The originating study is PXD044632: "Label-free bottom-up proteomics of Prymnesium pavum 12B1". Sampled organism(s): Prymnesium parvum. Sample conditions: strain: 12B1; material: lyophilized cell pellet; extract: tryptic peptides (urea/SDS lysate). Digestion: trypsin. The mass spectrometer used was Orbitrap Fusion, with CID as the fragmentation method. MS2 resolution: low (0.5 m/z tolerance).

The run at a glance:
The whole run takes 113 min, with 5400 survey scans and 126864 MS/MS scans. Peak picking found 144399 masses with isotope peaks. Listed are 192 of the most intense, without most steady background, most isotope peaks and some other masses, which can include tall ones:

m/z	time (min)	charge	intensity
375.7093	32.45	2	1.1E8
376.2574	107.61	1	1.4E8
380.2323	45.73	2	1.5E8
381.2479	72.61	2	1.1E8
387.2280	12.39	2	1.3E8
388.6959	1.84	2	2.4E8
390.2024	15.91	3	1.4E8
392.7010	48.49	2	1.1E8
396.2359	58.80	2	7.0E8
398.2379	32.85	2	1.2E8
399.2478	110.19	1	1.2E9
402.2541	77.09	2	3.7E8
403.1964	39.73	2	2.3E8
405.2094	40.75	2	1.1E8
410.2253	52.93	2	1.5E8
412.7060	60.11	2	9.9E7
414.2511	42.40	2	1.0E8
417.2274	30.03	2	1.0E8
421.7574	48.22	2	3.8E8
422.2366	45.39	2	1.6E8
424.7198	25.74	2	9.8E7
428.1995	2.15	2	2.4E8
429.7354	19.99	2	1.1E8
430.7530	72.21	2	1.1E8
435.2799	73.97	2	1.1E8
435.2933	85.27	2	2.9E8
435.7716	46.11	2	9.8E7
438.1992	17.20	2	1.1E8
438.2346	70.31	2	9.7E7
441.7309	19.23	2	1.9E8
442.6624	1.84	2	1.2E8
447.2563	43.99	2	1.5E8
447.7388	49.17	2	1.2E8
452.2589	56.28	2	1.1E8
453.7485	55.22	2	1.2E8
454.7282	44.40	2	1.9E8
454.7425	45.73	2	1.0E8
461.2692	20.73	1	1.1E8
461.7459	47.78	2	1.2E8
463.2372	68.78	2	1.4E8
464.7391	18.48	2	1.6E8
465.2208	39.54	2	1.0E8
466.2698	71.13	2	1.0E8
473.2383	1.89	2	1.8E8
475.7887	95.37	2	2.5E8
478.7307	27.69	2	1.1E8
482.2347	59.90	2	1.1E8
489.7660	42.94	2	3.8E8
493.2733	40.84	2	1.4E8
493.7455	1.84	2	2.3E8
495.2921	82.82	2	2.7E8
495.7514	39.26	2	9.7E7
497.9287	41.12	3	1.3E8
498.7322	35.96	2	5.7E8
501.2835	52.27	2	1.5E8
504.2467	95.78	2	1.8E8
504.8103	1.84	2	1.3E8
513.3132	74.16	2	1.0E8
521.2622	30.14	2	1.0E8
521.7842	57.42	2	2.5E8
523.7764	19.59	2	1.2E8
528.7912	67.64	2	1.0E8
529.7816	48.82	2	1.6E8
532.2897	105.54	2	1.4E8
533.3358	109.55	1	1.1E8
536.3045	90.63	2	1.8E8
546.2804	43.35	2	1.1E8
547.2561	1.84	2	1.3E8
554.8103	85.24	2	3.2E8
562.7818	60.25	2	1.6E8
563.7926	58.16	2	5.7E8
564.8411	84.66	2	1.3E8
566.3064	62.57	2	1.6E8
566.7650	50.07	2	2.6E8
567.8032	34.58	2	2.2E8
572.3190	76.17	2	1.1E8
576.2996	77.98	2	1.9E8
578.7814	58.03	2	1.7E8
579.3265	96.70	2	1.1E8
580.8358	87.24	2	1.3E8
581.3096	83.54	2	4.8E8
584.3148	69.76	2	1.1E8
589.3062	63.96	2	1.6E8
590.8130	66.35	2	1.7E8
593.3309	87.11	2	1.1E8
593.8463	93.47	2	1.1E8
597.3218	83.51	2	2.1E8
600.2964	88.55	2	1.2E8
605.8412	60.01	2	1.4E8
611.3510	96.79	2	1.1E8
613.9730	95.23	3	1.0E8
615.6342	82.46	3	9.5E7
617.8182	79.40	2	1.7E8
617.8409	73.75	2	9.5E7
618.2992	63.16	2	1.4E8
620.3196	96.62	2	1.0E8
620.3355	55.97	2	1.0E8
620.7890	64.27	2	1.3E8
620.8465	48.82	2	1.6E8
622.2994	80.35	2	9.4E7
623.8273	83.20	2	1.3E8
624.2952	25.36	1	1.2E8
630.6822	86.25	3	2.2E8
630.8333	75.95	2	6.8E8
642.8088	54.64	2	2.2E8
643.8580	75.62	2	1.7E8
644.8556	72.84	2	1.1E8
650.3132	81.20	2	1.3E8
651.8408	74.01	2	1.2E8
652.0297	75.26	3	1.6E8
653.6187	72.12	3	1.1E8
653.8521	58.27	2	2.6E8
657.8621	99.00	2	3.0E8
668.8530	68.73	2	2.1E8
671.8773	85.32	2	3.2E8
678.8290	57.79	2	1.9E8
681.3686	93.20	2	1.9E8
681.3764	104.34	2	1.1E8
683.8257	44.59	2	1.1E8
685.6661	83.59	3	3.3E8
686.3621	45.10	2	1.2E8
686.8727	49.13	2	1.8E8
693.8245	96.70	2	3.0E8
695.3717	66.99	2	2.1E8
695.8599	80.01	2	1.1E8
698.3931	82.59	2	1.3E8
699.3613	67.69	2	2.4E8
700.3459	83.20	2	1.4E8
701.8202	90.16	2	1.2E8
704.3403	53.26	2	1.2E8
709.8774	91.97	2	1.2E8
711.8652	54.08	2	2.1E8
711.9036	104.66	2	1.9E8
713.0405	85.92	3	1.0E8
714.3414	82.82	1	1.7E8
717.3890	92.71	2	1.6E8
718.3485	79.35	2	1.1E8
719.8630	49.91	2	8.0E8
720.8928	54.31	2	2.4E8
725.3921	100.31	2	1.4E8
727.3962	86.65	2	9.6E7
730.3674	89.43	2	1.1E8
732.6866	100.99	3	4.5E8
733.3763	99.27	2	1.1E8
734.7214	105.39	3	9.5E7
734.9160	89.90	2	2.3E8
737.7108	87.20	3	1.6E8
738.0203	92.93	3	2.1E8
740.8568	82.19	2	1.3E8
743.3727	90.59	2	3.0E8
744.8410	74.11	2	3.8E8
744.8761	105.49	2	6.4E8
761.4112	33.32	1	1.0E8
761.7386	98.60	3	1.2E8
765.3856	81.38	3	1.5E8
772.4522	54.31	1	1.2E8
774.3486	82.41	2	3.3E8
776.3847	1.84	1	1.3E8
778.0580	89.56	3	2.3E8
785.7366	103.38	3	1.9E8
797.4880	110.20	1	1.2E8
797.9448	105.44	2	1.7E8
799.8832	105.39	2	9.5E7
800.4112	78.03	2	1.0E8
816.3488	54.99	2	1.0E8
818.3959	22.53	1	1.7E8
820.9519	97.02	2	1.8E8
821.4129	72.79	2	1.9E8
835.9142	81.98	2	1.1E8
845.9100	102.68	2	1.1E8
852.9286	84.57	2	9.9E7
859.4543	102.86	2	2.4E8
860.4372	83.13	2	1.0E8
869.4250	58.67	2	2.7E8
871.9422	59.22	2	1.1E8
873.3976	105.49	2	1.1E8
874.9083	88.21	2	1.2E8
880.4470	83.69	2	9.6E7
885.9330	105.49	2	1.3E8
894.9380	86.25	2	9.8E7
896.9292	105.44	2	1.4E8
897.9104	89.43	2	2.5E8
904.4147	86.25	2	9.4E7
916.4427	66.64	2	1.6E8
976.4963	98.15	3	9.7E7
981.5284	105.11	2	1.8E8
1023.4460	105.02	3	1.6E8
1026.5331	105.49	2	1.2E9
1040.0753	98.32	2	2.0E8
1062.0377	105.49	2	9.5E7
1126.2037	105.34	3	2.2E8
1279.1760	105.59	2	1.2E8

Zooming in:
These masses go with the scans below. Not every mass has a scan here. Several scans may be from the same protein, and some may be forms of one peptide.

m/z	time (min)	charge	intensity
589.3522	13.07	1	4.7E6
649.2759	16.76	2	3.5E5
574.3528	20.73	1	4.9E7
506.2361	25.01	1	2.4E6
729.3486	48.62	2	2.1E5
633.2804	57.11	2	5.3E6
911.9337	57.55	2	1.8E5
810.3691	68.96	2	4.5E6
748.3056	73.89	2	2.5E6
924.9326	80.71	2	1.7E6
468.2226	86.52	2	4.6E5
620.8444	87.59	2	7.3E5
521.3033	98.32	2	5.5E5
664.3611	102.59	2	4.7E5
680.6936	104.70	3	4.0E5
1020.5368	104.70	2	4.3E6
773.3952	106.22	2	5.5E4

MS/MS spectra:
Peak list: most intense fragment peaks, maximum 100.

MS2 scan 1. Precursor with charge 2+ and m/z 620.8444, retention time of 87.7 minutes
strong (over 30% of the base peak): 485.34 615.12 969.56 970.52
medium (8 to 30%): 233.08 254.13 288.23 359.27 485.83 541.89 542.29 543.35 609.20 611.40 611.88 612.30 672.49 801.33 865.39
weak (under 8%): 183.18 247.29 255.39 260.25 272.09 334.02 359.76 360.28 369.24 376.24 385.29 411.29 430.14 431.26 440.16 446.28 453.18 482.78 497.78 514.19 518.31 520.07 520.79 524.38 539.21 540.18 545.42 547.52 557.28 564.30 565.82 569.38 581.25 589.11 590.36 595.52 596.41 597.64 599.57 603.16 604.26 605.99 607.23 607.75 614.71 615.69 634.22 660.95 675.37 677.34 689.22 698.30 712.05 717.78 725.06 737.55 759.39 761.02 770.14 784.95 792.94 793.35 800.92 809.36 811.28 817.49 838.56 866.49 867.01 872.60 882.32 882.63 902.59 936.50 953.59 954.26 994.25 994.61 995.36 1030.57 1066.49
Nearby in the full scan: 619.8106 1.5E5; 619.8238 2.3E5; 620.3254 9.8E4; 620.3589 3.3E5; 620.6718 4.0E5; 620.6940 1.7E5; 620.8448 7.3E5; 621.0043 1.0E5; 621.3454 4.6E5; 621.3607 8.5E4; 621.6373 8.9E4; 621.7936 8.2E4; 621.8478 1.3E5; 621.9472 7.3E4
Matched peaks:
| m/z | ion |
|---|---|
| 288.23 | y2+ +LR |
| 359.27 | y3+ +A |
| 543.35 | y5+ +LA |
| 672.49 | y6+ +E |
| 801.33 | y7+ +E |
| 872.60 | y8+ +A |
| 969.56 | y9+ +P |
| 485.34 | y9++ |
| 541.89 | y10++ +L |
| 272.09 | b3+ +ASL |
| 369.24 | b4+ +P |
| 569.38 | b6+ +AE |
| 698.30 | b7+ +E |
| 953.59 | b10+ +LAA |
| 254.13 | b3-H2O+ |
| 611.88 | prec-H2O++ |
| 970.52 | y9+ iso1 |
Best candidate: ASLPAEELAALR
Conf.: secure, 99%

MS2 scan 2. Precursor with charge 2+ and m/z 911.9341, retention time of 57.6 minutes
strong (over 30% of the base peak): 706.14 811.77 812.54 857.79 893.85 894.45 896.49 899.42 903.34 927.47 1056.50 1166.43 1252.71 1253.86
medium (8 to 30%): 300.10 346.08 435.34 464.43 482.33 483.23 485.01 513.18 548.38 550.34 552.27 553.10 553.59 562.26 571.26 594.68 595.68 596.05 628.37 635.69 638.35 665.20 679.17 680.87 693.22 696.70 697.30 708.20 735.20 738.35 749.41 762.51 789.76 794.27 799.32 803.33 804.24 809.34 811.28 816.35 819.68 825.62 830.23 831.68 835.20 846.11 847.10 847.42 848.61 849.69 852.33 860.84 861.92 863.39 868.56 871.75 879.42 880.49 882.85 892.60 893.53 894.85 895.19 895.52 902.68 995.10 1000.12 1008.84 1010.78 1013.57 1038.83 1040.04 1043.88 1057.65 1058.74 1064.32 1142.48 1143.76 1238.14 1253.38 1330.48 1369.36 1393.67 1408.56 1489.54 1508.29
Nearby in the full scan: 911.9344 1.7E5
Matched peaks:
| m/z | ion |
|---|---|
| 927.47 | y9+ |
| 464.43 | y9++ |
| 1056.50 | y10+ +E |
| 1252.71 | y12+ +PV |
| 811.77 | y16++ |
| 847.42 | y17++ +A |
| 571.26 | b6+ |
| 896.49 | b9+ +PVE |
| 749.41 | b8-H2O+ |
| 903.34 | prec-H2O++ |
| 1057.65 | y10+ iso1 |
Best candidate: EAPSDAPVEPAGPISEEK
Conf.: probable, 90%

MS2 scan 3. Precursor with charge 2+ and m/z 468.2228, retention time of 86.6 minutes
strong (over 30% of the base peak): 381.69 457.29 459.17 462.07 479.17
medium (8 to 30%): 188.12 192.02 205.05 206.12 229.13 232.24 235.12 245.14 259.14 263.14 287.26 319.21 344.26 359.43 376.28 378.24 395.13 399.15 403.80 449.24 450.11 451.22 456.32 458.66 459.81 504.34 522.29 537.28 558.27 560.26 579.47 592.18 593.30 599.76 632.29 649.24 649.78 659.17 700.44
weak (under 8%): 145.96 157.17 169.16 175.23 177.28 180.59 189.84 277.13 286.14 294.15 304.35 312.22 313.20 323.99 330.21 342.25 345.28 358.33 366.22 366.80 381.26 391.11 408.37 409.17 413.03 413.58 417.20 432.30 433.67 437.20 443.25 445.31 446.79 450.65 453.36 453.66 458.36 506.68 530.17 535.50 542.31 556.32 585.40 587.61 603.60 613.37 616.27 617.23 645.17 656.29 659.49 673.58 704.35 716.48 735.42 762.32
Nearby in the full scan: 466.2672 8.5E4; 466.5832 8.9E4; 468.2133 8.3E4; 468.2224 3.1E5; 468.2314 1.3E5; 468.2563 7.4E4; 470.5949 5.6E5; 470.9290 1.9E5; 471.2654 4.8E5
Matched peaks:
| m/z | ion |
|---|---|
| 175.23 | y1+ +R |
| 232.24 | y2+ +G |
| 319.21 | y3+ +S |
| 479.17 | y4+ +C[Carbamidomethyl] |
| 592.18 | y5+ +L |
| 649.24 | y6+ +G |
| 381.69 | y7++ +L |
| 287.26 | b2+ +[Acetyl]-ML |
| 344.26 | b3+ +G |
| 457.29 | b4+ +L |
| 704.35 | b6+ +C[Carbamidomethyl]S |
| 157.17 | y1-H2O+ |
| 632.29 | y6-NH3+ |
| 259.14 | a2+ |
| 459.17 | prec-H2O++ |
| 458.36 | b4+ iso1 |
Best candidate: [Acetyl]-MLGLC[Carbamidomethyl]SGR
Conf.: secure, 99%

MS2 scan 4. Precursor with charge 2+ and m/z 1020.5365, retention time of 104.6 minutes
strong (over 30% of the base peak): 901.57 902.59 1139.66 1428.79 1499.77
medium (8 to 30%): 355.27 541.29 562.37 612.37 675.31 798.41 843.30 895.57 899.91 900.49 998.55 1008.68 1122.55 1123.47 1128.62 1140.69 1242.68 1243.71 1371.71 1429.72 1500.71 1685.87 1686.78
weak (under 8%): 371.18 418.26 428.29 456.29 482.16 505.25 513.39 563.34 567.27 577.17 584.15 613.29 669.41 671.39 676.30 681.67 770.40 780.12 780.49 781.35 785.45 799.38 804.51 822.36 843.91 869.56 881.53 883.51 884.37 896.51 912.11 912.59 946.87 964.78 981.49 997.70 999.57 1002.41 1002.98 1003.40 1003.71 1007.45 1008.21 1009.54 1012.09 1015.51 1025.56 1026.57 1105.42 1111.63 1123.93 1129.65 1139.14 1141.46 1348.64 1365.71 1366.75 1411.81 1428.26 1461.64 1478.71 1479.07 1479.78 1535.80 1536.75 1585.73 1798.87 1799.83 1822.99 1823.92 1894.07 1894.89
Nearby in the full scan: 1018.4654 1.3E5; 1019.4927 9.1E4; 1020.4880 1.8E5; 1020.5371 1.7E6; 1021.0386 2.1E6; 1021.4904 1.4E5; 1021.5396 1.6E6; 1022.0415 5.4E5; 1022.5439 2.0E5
Matched peaks:
| m/z | ion |
|---|---|
| 418.26 | y4+ |
| 505.25 | y5+ +S |
| 562.37 | y6+ +G |
| 675.31 | y7+ +L |
| 804.51 | y8+ +E |
| 901.57 | y9+ +P |
| 1015.51 | y10+ +N |
| 1128.62 | y11+ +L |
| 1242.68 | y12+ +N |
| 1371.71 | y13+ +E |
| 1428.79 | y14+ +G |
| 1499.77 | y15+ +A |
| 1685.87 | y16+ +W |
| 843.30 | y16++ |
| 1798.87 | y17+ +L |
| 899.91 | y17++ |
| 355.27 | b3+ +IQL |
| 541.29 | b4+ +W |
| 612.37 | b5+ +A |
| 669.41 | b6+ +G |
| 798.41 | b7+ +E |
| 912.59 | b8+ +N |
| 1025.56 | b9+ +L |
| 1139.66 | b10+ +N |
| 1365.71 | b12+ +PE |
| 1478.71 | b13+ +L |
| 1535.80 | b14+ +G |
| 1822.99 | b17+ +SSI |
| 1894.07 | b18+ +A |
| 883.51 | y9-H2O+ |
| 998.55 | y10-NH3+ |
| 1411.81 | y14-NH3+ |
| 780.49 | b7-H2O+ |
| 895.57 | b8-NH3+ |
| 1007.45 | b9-H2O+ |
| 1122.55 | b10-NH3+ |
| 1348.64 | b12-NH3+ |
| 1461.64 | b13-NH3+ |
| 513.39 | a4+ |
| 770.40 | a7+ |
| 563.34 | y6+ iso1 |
| 613.29 | b5+ iso1 |
| 676.30 | y7+ iso1 |
| 799.38 | b7+ iso1 |
| 896.51 | b8-NH3+ iso1 |
| 902.59 | y9+ iso1 |
| 999.57 | y10-NH3+ iso1 |
| 1026.57 | b9+ iso1 |
| 1123.47 | b10-NH3+ iso1 |
| 1129.65 | y11+ iso1 |
| 1140.69 | b10+ iso1 |
| 1243.71 | y12+ iso1 |
| 1366.75 | b12+ iso1 |
| 1429.72 | y14+ iso1 |
| 1500.71 | y15+ iso1 |
| 1536.75 | b14+ iso1 |
| 1686.78 | y16+ iso1 |
| 1799.83 | y17+ iso1 |
| 1823.92 | b17+ iso1 |
| 1894.89 | b18+ iso1 |
Best candidate: IQLWAGENLNPELGSSIAK
Conf.: secure, 99%

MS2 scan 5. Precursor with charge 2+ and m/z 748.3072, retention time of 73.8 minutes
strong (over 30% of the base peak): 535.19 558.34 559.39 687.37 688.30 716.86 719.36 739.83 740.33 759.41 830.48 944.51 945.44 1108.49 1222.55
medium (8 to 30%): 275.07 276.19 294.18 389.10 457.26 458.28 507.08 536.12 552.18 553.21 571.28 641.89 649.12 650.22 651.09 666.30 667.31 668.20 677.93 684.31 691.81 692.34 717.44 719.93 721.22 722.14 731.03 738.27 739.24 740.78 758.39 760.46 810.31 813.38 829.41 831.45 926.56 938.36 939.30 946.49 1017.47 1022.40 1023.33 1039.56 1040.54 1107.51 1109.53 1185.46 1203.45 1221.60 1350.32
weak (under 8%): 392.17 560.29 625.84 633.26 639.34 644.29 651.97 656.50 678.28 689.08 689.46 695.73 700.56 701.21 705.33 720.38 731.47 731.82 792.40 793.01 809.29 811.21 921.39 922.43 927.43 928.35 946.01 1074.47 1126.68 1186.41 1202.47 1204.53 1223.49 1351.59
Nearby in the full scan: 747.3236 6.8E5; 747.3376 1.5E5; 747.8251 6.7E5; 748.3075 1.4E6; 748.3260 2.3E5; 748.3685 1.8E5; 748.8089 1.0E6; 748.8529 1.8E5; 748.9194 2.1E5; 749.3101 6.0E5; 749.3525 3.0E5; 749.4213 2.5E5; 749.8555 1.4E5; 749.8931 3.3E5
Matched peaks:
| m/z | ion |
|---|---|
| 294.18 | y2+ +FK |
| 457.26 | y3+ +Y |
| 558.34 | y4+ +T |
| 687.37 | y5+ +E |
| 758.39 | y6+ +A |
| 829.41 | y7+ +A |
| 944.51 | y8+ +D |
| 1107.51 | y9+ +Y |
| 1221.60 | y10+ +N |
| 719.93 | y12++ +GC[Carbamidomethyl] |
| 275.07 | b3+ +GGC[Carbamidomethyl] |
| 389.10 | b4+ +N |
| 552.18 | b5+ +Y |
| 738.27 | b7+ +DA |
| 809.29 | b8+ +A |
| 938.36 | b9+ +E |
| 1202.47 | b11+ +TY |
| 535.19 | b5-NH3+ |
| 650.22 | b6-NH3+ |
| 721.22 | b7-NH3+ |
| 792.40 | b8-NH3+ |
| 921.39 | b9-NH3+ |
| 1022.40 | b10-NH3+ |
| 1185.46 | b11-NH3+ |
| 639.34 | a6+ |
| 651.09 | b6-NH3+ iso1 |
| 1186.41 | b11-NH3+ iso1 |
Best candidate: GGC[Carbamidomethyl]NYDAAETYFK
Conf.: secure, 99%

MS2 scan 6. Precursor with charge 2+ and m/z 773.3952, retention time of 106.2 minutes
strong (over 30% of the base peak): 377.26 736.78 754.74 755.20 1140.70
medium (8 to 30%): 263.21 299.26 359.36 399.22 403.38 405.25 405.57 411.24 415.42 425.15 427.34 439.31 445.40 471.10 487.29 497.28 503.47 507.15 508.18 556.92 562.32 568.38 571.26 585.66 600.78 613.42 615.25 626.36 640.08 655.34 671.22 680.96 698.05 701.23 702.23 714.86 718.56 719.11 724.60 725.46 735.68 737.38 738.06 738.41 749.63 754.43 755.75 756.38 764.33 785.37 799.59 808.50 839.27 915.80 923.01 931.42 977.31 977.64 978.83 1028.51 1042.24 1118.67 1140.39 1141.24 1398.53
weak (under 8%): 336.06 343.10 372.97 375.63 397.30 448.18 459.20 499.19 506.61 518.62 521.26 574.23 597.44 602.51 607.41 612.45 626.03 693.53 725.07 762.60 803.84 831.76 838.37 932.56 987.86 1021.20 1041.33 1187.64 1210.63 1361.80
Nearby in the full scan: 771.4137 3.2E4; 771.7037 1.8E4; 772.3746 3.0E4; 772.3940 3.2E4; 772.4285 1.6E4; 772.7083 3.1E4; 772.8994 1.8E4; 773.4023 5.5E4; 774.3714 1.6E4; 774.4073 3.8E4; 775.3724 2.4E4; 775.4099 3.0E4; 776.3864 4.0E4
Matched peaks: nothing assigned
Best candidate: no confident match

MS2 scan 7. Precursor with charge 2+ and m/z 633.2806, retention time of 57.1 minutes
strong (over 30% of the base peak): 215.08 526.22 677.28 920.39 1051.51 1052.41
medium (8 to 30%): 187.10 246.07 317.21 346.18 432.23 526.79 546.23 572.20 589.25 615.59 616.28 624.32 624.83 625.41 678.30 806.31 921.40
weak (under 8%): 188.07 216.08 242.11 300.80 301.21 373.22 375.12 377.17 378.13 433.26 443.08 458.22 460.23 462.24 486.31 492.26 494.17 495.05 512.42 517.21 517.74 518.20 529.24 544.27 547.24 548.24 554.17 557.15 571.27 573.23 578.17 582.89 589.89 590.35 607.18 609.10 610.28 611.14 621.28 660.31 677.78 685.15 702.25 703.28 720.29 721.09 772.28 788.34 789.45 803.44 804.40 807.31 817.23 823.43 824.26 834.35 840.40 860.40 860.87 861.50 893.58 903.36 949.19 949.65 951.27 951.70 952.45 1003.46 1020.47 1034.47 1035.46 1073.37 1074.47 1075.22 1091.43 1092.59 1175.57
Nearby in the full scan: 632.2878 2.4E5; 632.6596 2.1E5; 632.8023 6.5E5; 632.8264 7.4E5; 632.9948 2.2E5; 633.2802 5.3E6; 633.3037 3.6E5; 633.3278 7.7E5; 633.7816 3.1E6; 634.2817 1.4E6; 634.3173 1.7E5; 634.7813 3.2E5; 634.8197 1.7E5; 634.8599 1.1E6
Matched peaks:
| m/z | ion |
|---|---|
| 246.07 | y2+ +AR |
| 317.21 | y3+ +A |
| 432.23 | y4+ +D |
| 546.23 | y5+ +N |
| 677.28 | y6+ +M |
| 806.31 | y7+ +E |
| 920.39 | y8+ +N |
| 1051.51 | y9+ +M |
| 526.22 | y9++ |
| 215.08 | b2+ +TI |
| 346.18 | b3+ +M |
| 460.23 | b4+ +N |
| 589.25 | b5+ +E |
| 720.29 | b6+ +M |
| 834.35 | b7+ +N |
| 1020.47 | b9+ +DA |
| 1091.43 | b10+ +A |
| 660.31 | y6-NH3+ |
| 788.34 | y7-H2O+ |
| 903.36 | y8-NH3+ |
| 1034.47 | y9-NH3+ |
| 571.27 | b5-H2O+ |
| 572.20 | b5-NH3+ |
| 702.25 | b6-H2O+ |
| 703.28 | b6-NH3+ |
| 817.23 | b7-NH3+ |
| 1003.46 | b9-NH3+ |
| 1074.47 | b10-NH3+ |
| 187.10 | a2+ |
| 624.32 | prec-H2O++ |
| 433.26 | y4+ iso1 |
| 547.24 | y5+ iso1 |
| 573.23 | b5-NH3+ iso1 |
| 721.09 | b6+ iso1 |
| 807.31 | y7+ iso1 |
| 921.40 | y8+ iso1 |
| 1035.46 | y9-NH3+ iso1 |
| 1052.41 | y9+ iso1 |
| 1092.59 | b10+ iso1 |
Best candidate: TIMNEMNDAAR
Conf.: secure, 99%

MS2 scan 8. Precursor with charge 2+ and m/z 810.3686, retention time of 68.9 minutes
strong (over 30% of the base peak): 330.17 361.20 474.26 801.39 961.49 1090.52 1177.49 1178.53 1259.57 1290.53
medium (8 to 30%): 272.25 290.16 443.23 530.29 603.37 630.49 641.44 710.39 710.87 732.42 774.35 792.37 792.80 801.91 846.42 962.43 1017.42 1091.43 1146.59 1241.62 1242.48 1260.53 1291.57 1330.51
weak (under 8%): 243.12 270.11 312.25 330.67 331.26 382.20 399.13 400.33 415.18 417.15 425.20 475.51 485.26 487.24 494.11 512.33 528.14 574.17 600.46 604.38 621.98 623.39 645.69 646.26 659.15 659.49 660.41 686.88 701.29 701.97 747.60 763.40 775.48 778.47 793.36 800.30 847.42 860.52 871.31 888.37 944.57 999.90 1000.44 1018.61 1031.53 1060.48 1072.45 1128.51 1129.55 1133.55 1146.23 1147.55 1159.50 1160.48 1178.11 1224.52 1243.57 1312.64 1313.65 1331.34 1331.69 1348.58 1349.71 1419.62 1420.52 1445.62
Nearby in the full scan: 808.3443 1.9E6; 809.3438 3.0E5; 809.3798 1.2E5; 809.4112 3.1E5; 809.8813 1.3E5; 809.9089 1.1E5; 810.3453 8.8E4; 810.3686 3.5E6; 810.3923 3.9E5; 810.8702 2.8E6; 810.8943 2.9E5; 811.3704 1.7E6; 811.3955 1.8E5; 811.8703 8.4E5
Matched peaks:
| m/z | ion |
|---|---|
| 290.16 | y2+ +DR |
| 361.20 | y3+ +A |
| 474.26 | y4+ +L |
| 603.37 | y5+ +E |
| 732.42 | y6+ +E |
| 846.42 | y7+ +N |
| 961.49 | y8+ +D |
| 1090.52 | y9+ +E |
| 1177.49 | y10+ +S |
| 1290.53 | y11+ +L |
| 1419.62 | y12+ +E |
| 710.39 | y12++ |
| 330.17 | b3+ +SLE |
| 443.23 | b4+ +L |
| 530.29 | b5+ +S |
| 774.35 | b7+ +ED |
| 888.37 | b8+ +N |
| 1017.42 | b9+ +E |
| 1146.59 | b10+ +E |
| 1259.57 | b11+ +L |
| 1330.51 | b12+ +A |
| 1445.62 | b13+ +D |
| 1072.45 | y9-H2O+ |
| 1159.50 | y10-H2O+ |
| 1160.48 | y10-NH3+ |
| 312.25 | b3-H2O+ |
| 425.20 | b4-H2O+ |
| 512.33 | b5-H2O+ |
| 641.44 | b6-H2O+ |
| 871.31 | b8-NH3+ |
| 1000.44 | b9-NH3+ |
| 1128.51 | b10-H2O+ |
| 1129.55 | b10-NH3+ |
| 1241.62 | b11-H2O+ |
| 1242.48 | b11-NH3+ |
| 1312.64 | b12-H2O+ |
| 801.39 | prec-H2O++ |
| 604.38 | y5+ iso1 |
| 775.48 | b7+ iso1 |
| 847.42 | y7+ iso1 |
| 962.43 | y8+ iso1 |
| 1018.61 | b9+ iso1 |
| 1091.43 | y9+ iso1 |
| 1147.55 | b10+ iso1 |
| 1243.57 | b11-NH3+ iso1 |
| 1260.53 | b11+ iso1 |
| 1291.57 | y11+ iso1 |
| 1331.34 | b12+ iso1 |
| 1420.52 | y12+ iso1 |
Best candidate: SLELSEDNEELADR
Conf.: secure, 99%

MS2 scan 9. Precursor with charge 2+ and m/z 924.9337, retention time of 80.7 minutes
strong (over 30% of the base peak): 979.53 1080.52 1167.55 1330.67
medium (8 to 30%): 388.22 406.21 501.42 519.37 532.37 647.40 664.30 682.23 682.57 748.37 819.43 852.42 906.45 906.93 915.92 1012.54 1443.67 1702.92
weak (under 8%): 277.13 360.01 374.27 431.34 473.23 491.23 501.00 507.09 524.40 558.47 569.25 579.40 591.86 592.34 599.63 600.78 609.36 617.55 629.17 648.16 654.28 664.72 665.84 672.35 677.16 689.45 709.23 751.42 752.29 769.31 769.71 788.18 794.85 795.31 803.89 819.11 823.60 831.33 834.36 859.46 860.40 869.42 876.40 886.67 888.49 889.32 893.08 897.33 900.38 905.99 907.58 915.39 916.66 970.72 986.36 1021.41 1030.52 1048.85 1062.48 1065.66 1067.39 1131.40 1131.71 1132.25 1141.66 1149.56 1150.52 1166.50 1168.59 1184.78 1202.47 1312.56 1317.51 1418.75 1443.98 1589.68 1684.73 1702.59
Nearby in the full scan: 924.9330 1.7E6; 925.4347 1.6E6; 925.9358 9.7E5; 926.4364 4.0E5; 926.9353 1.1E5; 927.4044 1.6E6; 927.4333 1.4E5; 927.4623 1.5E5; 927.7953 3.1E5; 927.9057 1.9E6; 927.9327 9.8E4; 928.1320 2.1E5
Matched peaks:
| m/z | ion |
|---|---|
| 374.27 | y3+ +NIK |
| 431.34 | y4+ +G |
| 532.37 | y5+ +T |
| 647.40 | y6+ +D |
| 748.37 | y7+ +T |
| 819.43 | y8+ +A |
| 979.53 | y9+ +C[Carbamidomethyl] |
| 1080.52 | y10+ +T |
| 1167.55 | y11+ +S |
| 1330.67 | y12+ +Y |
| 665.84 | y12++ |
| 1443.67 | y13+ +L |
| 803.89 | y14++ +Y |
| 406.21 | b3+ +ELY |
| 519.37 | b4+ +L |
| 682.23 | b5+ +Y |
| 769.31 | b6+ +S |
| 1030.52 | b8+ +TC[Carbamidomethyl] |
| 1202.47 | b10+ +AT |
| 1317.51 | b11+ +D |
| 1418.75 | b12+ +T |
| 1589.68 | b14+ +GN |
| 1702.92 | b15+ +I |
| 1062.48 | y10-H2O+ |
| 1149.56 | y11-H2O+ |
| 1312.56 | y12-H2O+ |
| 388.22 | b3-H2O+ |
| 501.42 | b4-H2O+ |
| 664.30 | b5-H2O+ |
| 751.42 | b6-H2O+ |
| 852.42 | b7-H2O+ |
| 1012.54 | b8-H2O+ |
| 1684.73 | b15-H2O+ |
| 491.23 | a4+ |
| 654.28 | a5+ |
| 915.92 | prec-H2O++ |
| 1168.59 | y11+ iso1 |
Best candidate: ELYLYSTC[Carbamidomethyl]ATDTGNIK
Conf.: secure, 99%

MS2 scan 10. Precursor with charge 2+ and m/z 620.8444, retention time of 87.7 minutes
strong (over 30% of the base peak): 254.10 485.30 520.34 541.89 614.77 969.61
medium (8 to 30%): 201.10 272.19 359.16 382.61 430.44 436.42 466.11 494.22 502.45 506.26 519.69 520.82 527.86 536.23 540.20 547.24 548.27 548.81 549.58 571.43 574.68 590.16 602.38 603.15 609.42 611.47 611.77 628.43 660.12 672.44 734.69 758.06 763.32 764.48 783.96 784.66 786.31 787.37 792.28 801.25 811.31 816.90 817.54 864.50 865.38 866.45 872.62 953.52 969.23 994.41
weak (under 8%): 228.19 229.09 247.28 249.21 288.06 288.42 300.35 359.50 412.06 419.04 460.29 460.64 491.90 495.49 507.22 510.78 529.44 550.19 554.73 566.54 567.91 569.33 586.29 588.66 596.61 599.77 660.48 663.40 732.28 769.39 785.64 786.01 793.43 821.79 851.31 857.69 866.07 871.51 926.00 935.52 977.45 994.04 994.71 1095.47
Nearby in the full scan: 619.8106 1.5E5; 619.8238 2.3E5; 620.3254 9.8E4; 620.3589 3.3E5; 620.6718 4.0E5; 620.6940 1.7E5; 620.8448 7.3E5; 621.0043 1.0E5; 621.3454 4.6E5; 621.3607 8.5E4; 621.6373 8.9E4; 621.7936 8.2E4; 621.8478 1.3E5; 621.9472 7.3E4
Same precursor as scan 1 and at about the same time. Recurring here: that scan's b10+, y2+, y3+, y6+, y8+, y9+, y9++ and y10++.
Matched peaks:
| m/z | ion |
|---|---|
| 288.06 | y2+ +LR |
| 359.16 | y3+ +A |
| 430.44 | y4+ +A |
| 672.44 | y6+ +EL |
| 872.62 | y8+ +AE |
| 969.61 | y9+ +P |
| 485.30 | y9++ |
| 541.89 | y10++ +L |
| 272.19 | b3+ +ASL |
| 569.33 | b6+ +PAE |
| 811.31 | b8+ +EL |
| 953.52 | b10+ +AA |
| 254.10 | b3-H2O+ |
| 864.50 | b9-H2O+ |
| 935.52 | b10-H2O+ |
| 611.77 | prec-H2O++ |
Best candidate: ASLPAEELAALR
Conf.: secure, 99%

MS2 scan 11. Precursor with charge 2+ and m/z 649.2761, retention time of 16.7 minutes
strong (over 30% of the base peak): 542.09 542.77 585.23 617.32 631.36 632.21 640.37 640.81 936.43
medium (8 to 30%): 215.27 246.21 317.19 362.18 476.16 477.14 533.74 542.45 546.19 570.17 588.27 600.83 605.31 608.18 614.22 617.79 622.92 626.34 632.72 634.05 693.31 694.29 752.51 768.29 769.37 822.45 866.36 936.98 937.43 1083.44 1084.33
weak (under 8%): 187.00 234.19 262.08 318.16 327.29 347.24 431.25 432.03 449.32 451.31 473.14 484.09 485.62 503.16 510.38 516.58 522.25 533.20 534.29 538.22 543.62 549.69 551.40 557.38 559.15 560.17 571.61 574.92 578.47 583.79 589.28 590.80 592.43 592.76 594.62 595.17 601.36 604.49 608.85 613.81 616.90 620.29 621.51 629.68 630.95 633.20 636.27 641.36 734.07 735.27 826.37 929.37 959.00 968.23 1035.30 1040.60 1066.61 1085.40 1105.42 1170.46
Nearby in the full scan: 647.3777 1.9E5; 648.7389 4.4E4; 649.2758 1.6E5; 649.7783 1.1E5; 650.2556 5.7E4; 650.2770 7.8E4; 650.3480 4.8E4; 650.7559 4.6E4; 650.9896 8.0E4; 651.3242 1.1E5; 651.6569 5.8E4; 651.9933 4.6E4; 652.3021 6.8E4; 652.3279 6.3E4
Against scan 7, this peptide measures about 31.99 Da heavier. Recurring here: scan 7's b2+, y2+, y3+ and y5+. Moved by the same mass, divided by the ion's charge: that scan's b7+ to 866.36, y9+ to 1083.44, y9++ to 542.09.
Matched peaks:
| m/z | ion |
|---|---|
| 246.21 | y2+ +AR |
| 317.19 | y3+ +A |
| 546.19 | y5+ +ND |
| 693.31 | y6+ +M[Oxidation] |
| 822.45 | y7+ +E |
| 936.43 | y8+ +N |
| 1083.44 | y9+ +M[Oxidation] |
| 542.09 | y9++ |
| 215.27 | b2+ +TI |
| 362.18 | b3+ +M[Oxidation] |
| 476.16 | b4+ +N |
| 605.31 | b5+ +E |
| 866.36 | b7+ +M[Oxidation]N |
| 588.27 | b5-NH3+ |
| 1035.30 | b9-NH3+ |
| 1105.42 | b10-H2O+ |
| 640.37 | prec-H2O++ |
| 694.29 | y6+ iso1 |
| 1084.33 | y9+ iso1 |
Best candidate: TIM[Oxidation]NEM[Oxidation]NDAAR
Conf.: secure, 99%

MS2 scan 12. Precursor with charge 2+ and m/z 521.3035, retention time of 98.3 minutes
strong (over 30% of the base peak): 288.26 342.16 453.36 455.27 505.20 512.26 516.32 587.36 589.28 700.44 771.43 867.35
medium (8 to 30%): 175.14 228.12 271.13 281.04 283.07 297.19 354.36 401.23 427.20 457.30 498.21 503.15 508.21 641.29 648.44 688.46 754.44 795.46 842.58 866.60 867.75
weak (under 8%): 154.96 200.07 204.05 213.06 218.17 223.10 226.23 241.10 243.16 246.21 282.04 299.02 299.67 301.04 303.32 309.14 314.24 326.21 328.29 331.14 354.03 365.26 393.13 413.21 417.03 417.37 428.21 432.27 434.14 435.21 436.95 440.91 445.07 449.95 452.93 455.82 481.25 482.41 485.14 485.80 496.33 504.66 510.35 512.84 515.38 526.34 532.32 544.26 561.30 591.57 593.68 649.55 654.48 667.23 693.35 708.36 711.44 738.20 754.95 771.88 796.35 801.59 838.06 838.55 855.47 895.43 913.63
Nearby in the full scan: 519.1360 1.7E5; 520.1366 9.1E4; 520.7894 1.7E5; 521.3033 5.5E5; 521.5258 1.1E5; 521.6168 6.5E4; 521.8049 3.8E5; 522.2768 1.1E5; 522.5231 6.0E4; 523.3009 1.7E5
Matched peaks:
| m/z | ion |
|---|---|
| 175.14 | y1+ +R |
| 288.26 | y2+ +L |
| 401.23 | y3+ +L |
| 516.32 | y4+ +D |
| 587.36 | y5+ +A |
| 700.44 | y6+ +L |
| 771.43 | y7+ +A |
| 842.58 | y8+ +A |
| 913.63 | y9+ +A |
| 457.30 | y9++ |
| 200.07 | b3+ +GAA |
| 271.13 | b4+ +A |
| 342.16 | b5+ +A |
| 455.27 | b6+ +L |
| 526.34 | b7+ +A |
| 641.29 | b8+ +D |
| 754.44 | b9+ +L |
| 508.21 | b7-H2O+ |
| 243.16 | a4+ |
| 498.21 | y4-H2O+ or a7+ |
| 512.26 | prec-H2O++ |
Best candidate: GAAAALADLLR
Conf.: secure, 99%

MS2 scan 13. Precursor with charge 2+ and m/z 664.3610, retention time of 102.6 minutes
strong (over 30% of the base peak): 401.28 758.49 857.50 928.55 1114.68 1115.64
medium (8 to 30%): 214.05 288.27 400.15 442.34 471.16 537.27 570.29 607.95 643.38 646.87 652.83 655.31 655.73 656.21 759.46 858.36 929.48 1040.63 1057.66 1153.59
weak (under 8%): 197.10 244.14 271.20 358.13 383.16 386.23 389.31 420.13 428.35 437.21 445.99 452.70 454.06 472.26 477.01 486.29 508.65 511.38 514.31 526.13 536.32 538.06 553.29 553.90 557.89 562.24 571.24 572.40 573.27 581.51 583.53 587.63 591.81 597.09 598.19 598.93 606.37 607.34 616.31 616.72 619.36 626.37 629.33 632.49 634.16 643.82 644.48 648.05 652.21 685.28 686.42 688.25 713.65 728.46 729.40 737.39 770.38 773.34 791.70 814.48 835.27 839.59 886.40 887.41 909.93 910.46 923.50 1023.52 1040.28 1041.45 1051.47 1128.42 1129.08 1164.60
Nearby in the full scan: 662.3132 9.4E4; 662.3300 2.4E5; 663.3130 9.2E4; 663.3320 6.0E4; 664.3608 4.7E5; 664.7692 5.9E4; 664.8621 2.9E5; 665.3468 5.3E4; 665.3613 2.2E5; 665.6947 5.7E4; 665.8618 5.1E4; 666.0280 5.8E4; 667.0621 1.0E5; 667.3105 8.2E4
Matched peaks:
| m/z | ion |
|---|---|
| 288.27 | y2+ +LR |
| 401.28 | y3+ +L |
| 514.31 | y4+ +L |
| 643.38 | y5+ +E |
| 758.49 | y6+ +D |
| 857.50 | y7+ +V |
| 928.55 | y8+ +A |
| 1057.66 | y9+ +E |
| 1114.68 | y10+ +G |
| 214.05 | b2+ +NV |
| 400.15 | b4+ +GE |
| 471.16 | b5+ +A |
| 570.29 | b6+ +V |
| 685.28 | b7+ +D |
| 814.48 | b8+ +E |
| 1153.59 | b11+ +LLL |
| 626.37 | y5-NH3+ |
| 197.10 | b2-NH3+ |
| 383.16 | b4-NH3+ |
| 553.29 | b6-NH3+ |
| 1023.52 | b10-NH3+ |
| 1040.63 | b10+ or y9-NH3+ |
| 655.31 | prec-H2O++ |
| 472.26 | b5+ iso1 |
| 571.24 | b6+ iso1 |
| 759.46 | y6+ iso1 |
| 858.36 | y7+ iso1 |
| 929.48 | y8+ iso1 |
| 1115.64 | y10+ iso1 |
Best candidate: NVGEAVDELLLR
Conf.: secure, 99%

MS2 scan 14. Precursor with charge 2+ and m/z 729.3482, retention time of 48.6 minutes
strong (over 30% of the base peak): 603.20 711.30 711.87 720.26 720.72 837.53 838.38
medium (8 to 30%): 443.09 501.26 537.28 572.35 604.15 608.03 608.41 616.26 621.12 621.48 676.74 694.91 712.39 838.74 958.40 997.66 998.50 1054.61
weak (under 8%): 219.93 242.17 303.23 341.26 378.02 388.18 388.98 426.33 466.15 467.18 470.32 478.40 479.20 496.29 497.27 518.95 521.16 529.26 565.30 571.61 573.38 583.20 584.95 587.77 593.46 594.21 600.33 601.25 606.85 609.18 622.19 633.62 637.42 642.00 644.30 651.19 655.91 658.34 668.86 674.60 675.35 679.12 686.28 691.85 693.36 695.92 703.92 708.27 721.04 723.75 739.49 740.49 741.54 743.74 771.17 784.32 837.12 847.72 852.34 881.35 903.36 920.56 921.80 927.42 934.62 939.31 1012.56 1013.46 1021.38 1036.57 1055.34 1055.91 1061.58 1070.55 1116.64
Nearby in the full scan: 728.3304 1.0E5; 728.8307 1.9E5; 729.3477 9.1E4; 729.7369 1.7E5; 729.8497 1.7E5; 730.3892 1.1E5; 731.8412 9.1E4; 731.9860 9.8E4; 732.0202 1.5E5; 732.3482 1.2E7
Matched peaks:
| m/z | ion |
|---|---|
| 388.18 | y4+ |
| 501.26 | y5+ +L |
| 572.35 | y6+ +A |
| 837.53 | y9+ +PPA |
| 997.66 | y10+ +C[Carbamidomethyl] |
| 1054.61 | y11+ +G |
| 608.03 | y12++ +C[Carbamidomethyl] |
| 621.12 | b6+ |
| 1070.55 | b11+ |
| 443.09 | b5-H2O+ |
| 603.20 | b6-H2O+ |
| 720.26 | prec-H2O++ |
| 604.15 | b6-H2O+ iso1 |
| 838.38 | y9+ iso1 |
Best candidate: AATC[Carbamidomethyl]GC[Carbamidomethyl]PPAALAAAR
Conf.: secure, 99%

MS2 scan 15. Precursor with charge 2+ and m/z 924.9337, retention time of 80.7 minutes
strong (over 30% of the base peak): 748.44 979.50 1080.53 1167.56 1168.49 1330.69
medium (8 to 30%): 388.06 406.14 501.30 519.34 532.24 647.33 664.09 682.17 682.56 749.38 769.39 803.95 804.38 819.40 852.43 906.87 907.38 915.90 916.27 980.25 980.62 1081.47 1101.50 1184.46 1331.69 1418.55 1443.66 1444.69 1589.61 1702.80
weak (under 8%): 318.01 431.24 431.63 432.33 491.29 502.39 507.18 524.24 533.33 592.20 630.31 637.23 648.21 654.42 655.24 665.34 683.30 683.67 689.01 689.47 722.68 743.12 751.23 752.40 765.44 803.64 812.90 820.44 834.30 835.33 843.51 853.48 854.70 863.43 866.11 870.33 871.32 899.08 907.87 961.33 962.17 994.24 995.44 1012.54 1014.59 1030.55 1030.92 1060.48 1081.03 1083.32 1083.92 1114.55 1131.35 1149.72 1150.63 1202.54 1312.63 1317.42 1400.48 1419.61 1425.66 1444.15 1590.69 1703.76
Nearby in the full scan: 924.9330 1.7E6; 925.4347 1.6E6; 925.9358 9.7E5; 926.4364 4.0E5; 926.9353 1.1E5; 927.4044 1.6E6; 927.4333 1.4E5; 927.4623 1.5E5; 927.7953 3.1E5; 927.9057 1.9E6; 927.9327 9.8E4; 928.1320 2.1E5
The same precursor as scan 9 and at about the same time. Shared peaks include that scan's y7+, y8+, y9+, y10+, y11+, y12+, y13+ and y14++.
Matched peaks:
| m/z | ion |
|---|---|
| 431.24 | y4+ |
| 532.24 | y5+ +T |
| 647.33 | y6+ +D |
| 748.44 | y7+ +T |
| 819.40 | y8+ +A |
| 979.50 | y9+ +C[Carbamidomethyl] |
| 1080.53 | y10+ +T |
| 1167.56 | y11+ +S |
| 1330.69 | y12+ +Y |
| 1443.66 | y13+ +L |
| 803.95 | y14++ +Y |
| 406.14 | b3+ +ELY |
| 519.34 | b4+ +L |
| 682.17 | b5+ +Y |
| 769.39 | b6+ +S |
| 870.33 | b7+ +T |
| 1030.55 | b8+ +C[Carbamidomethyl] |
| 1101.50 | b9+ +A |
| 1202.54 | b10+ +T |
| 1317.42 | b11+ +D |
| 1418.55 | b12+ +T |
| 1589.61 | b14+ +GN |
| 1702.80 | b15+ +I |
| 630.31 | y6-NH3+ |
| 1312.63 | y12-H2O+ |
| 1425.66 | y13-H2O+ |
| 388.06 | b3-H2O+ |
| 501.30 | b4-H2O+ |
| 751.23 | b6-H2O+ |
| 852.43 | b7-H2O+ |
| 1012.54 | b8-H2O+ |
| 1184.46 | b10-H2O+ |
| 1400.48 | b12-H2O+ |
| 491.29 | a4+ |
| 654.42 | a5+ |
| 915.90 | prec-H2O++ |
| 502.39 | b4-H2O+ iso1 |
| 533.33 | y5+ iso1 |
| 648.21 | y6+ iso1 |
| 749.38 | y7+ iso1 |
| 752.40 | b6-H2O+ iso1 |
| 820.44 | y8+ iso1 |
| 853.48 | b7-H2O+ iso1 |
| 871.32 | b7+ iso1 |
| 1168.49 | y11+ iso1 |
| 1331.69 | y12+ iso1 |
| 1419.61 | b12+ iso1 |
| 1590.69 | b14+ iso1 |
| 1703.76 | b15+ iso1 |
Best candidate: ELYLYSTC[Carbamidomethyl]ATDTGNIK
Conf.: secure, 99%

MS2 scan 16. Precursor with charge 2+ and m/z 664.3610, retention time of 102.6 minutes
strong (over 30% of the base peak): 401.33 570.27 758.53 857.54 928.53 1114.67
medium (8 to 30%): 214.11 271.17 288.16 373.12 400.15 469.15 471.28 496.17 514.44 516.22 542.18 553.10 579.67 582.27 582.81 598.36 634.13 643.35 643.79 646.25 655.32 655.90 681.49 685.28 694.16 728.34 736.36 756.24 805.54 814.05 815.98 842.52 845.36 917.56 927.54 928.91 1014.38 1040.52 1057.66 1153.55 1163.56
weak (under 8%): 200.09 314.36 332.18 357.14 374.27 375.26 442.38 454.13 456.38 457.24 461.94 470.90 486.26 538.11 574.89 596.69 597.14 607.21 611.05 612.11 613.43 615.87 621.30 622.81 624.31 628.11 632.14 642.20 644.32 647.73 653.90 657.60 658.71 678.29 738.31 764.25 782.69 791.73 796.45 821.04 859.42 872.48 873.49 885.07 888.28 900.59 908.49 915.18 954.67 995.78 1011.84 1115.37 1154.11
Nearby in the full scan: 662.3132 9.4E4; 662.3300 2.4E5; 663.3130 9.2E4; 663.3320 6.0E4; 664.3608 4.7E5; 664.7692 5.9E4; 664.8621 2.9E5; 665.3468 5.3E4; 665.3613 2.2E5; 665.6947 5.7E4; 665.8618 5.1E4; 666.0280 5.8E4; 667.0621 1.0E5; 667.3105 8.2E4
The same precursor as scan 13 and at about the same time. Shared peaks include that scan's y3+, y4+, y5+, y6+, y7+, y8+, y9+ and y10+.
Matched peaks:
| m/z | ion |
|---|---|
| 288.16 | y2+ +LR |
| 401.33 | y3+ +L |
| 514.44 | y4+ +L |
| 643.35 | y5+ +E |
| 758.53 | y6+ +D |
| 857.54 | y7+ +V |
| 928.53 | y8+ +A |
| 1057.66 | y9+ +E |
| 1114.67 | y10+ +G |
| 214.11 | b2+ +NV |
| 271.17 | b3+ +G |
| 400.15 | b4+ +E |
| 471.28 | b5+ +A |
| 570.27 | b6+ +V |
| 685.28 | b7+ +D |
| 927.54 | b9+ +EL |
| 1040.52 | b10+ +L |
| 1153.55 | b11+ +L |
| 454.13 | b5-NH3+ |
| 796.45 | b8-H2O+ |
| 655.32 | prec-H2O++ |
Best candidate: NVGEAVDELLLR
Conf.: secure, 99%

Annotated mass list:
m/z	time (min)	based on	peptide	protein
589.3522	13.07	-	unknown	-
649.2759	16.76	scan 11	TIM[Oxidation]NEM[Oxidation]NDAAR	Uncharacterized protein (A0AB34J8I8)
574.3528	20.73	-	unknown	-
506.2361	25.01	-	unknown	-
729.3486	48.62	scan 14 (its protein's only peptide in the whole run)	AATC[Carbamidomethyl]GC[Carbamidomethyl]PPAALAAAR	Sulfotransferase (A0AB34JYU9) (rests on one peptide)
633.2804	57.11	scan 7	TIMNEMNDAAR	Uncharacterized protein (A0AB34J8I8)
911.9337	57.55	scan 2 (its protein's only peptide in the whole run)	EAPSDAPVEPAGPISEEK	Methyl-accepting transducer domain-containing protein (A0AB34IFM5) (rests on one peptide)
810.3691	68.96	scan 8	SLELSEDNEELADR	Uncharacterized protein (A0AB34J8I8)
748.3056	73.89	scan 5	GGC[Carbamidomethyl]NYDAAETYFK	Uncharacterized protein (A0AB34J8I8)
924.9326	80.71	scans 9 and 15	ELYLYSTC[Carbamidomethyl]ATDTGNIK	Uncharacterized protein (A0AB34J8I8)
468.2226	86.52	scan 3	[Acetyl]-MLGLC[Carbamidomethyl]SGR	Uncharacterized protein (A0AB34J8I8)
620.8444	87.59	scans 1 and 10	ASLPAEELAALR	DAAF9 N-terminal domain-containing protein (A0AB34IJ00)
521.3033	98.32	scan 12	GAAAALADLLR	DAAF9 N-terminal domain-containing protein (A0AB34IJ00)
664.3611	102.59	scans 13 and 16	NVGEAVDELLLR	DAAF9 N-terminal domain-containing protein (A0AB34IJ00)
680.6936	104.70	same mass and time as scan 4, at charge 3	IQLWAGENLNPELGSSIAK	Uncharacterized protein (A0AB34J8I8)
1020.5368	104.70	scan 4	IQLWAGENLNPELGSSIAK	Uncharacterized protein (A0AB34J8I8)
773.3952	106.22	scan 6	unknown	-

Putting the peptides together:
- Scans 1, 10, 12, 13 and 16: 3 peptides of DAAF9 N-terminal domain-containing protein (AB1Y20_012631, A0AB34IJ00). These scans cover residues 185-196, 1037-1047 and 1183-1194 of its 1279 residues.
- Scans 3, 4, 5, 7, 8, 9, 11 and 15: 6 peptides of Uncharacterized protein (AB1Y20_003966, A0AB34J8I8). These scans cover residues 1-8, 27-37, 97-129, 292-304 and 317-332 of its 352 residues.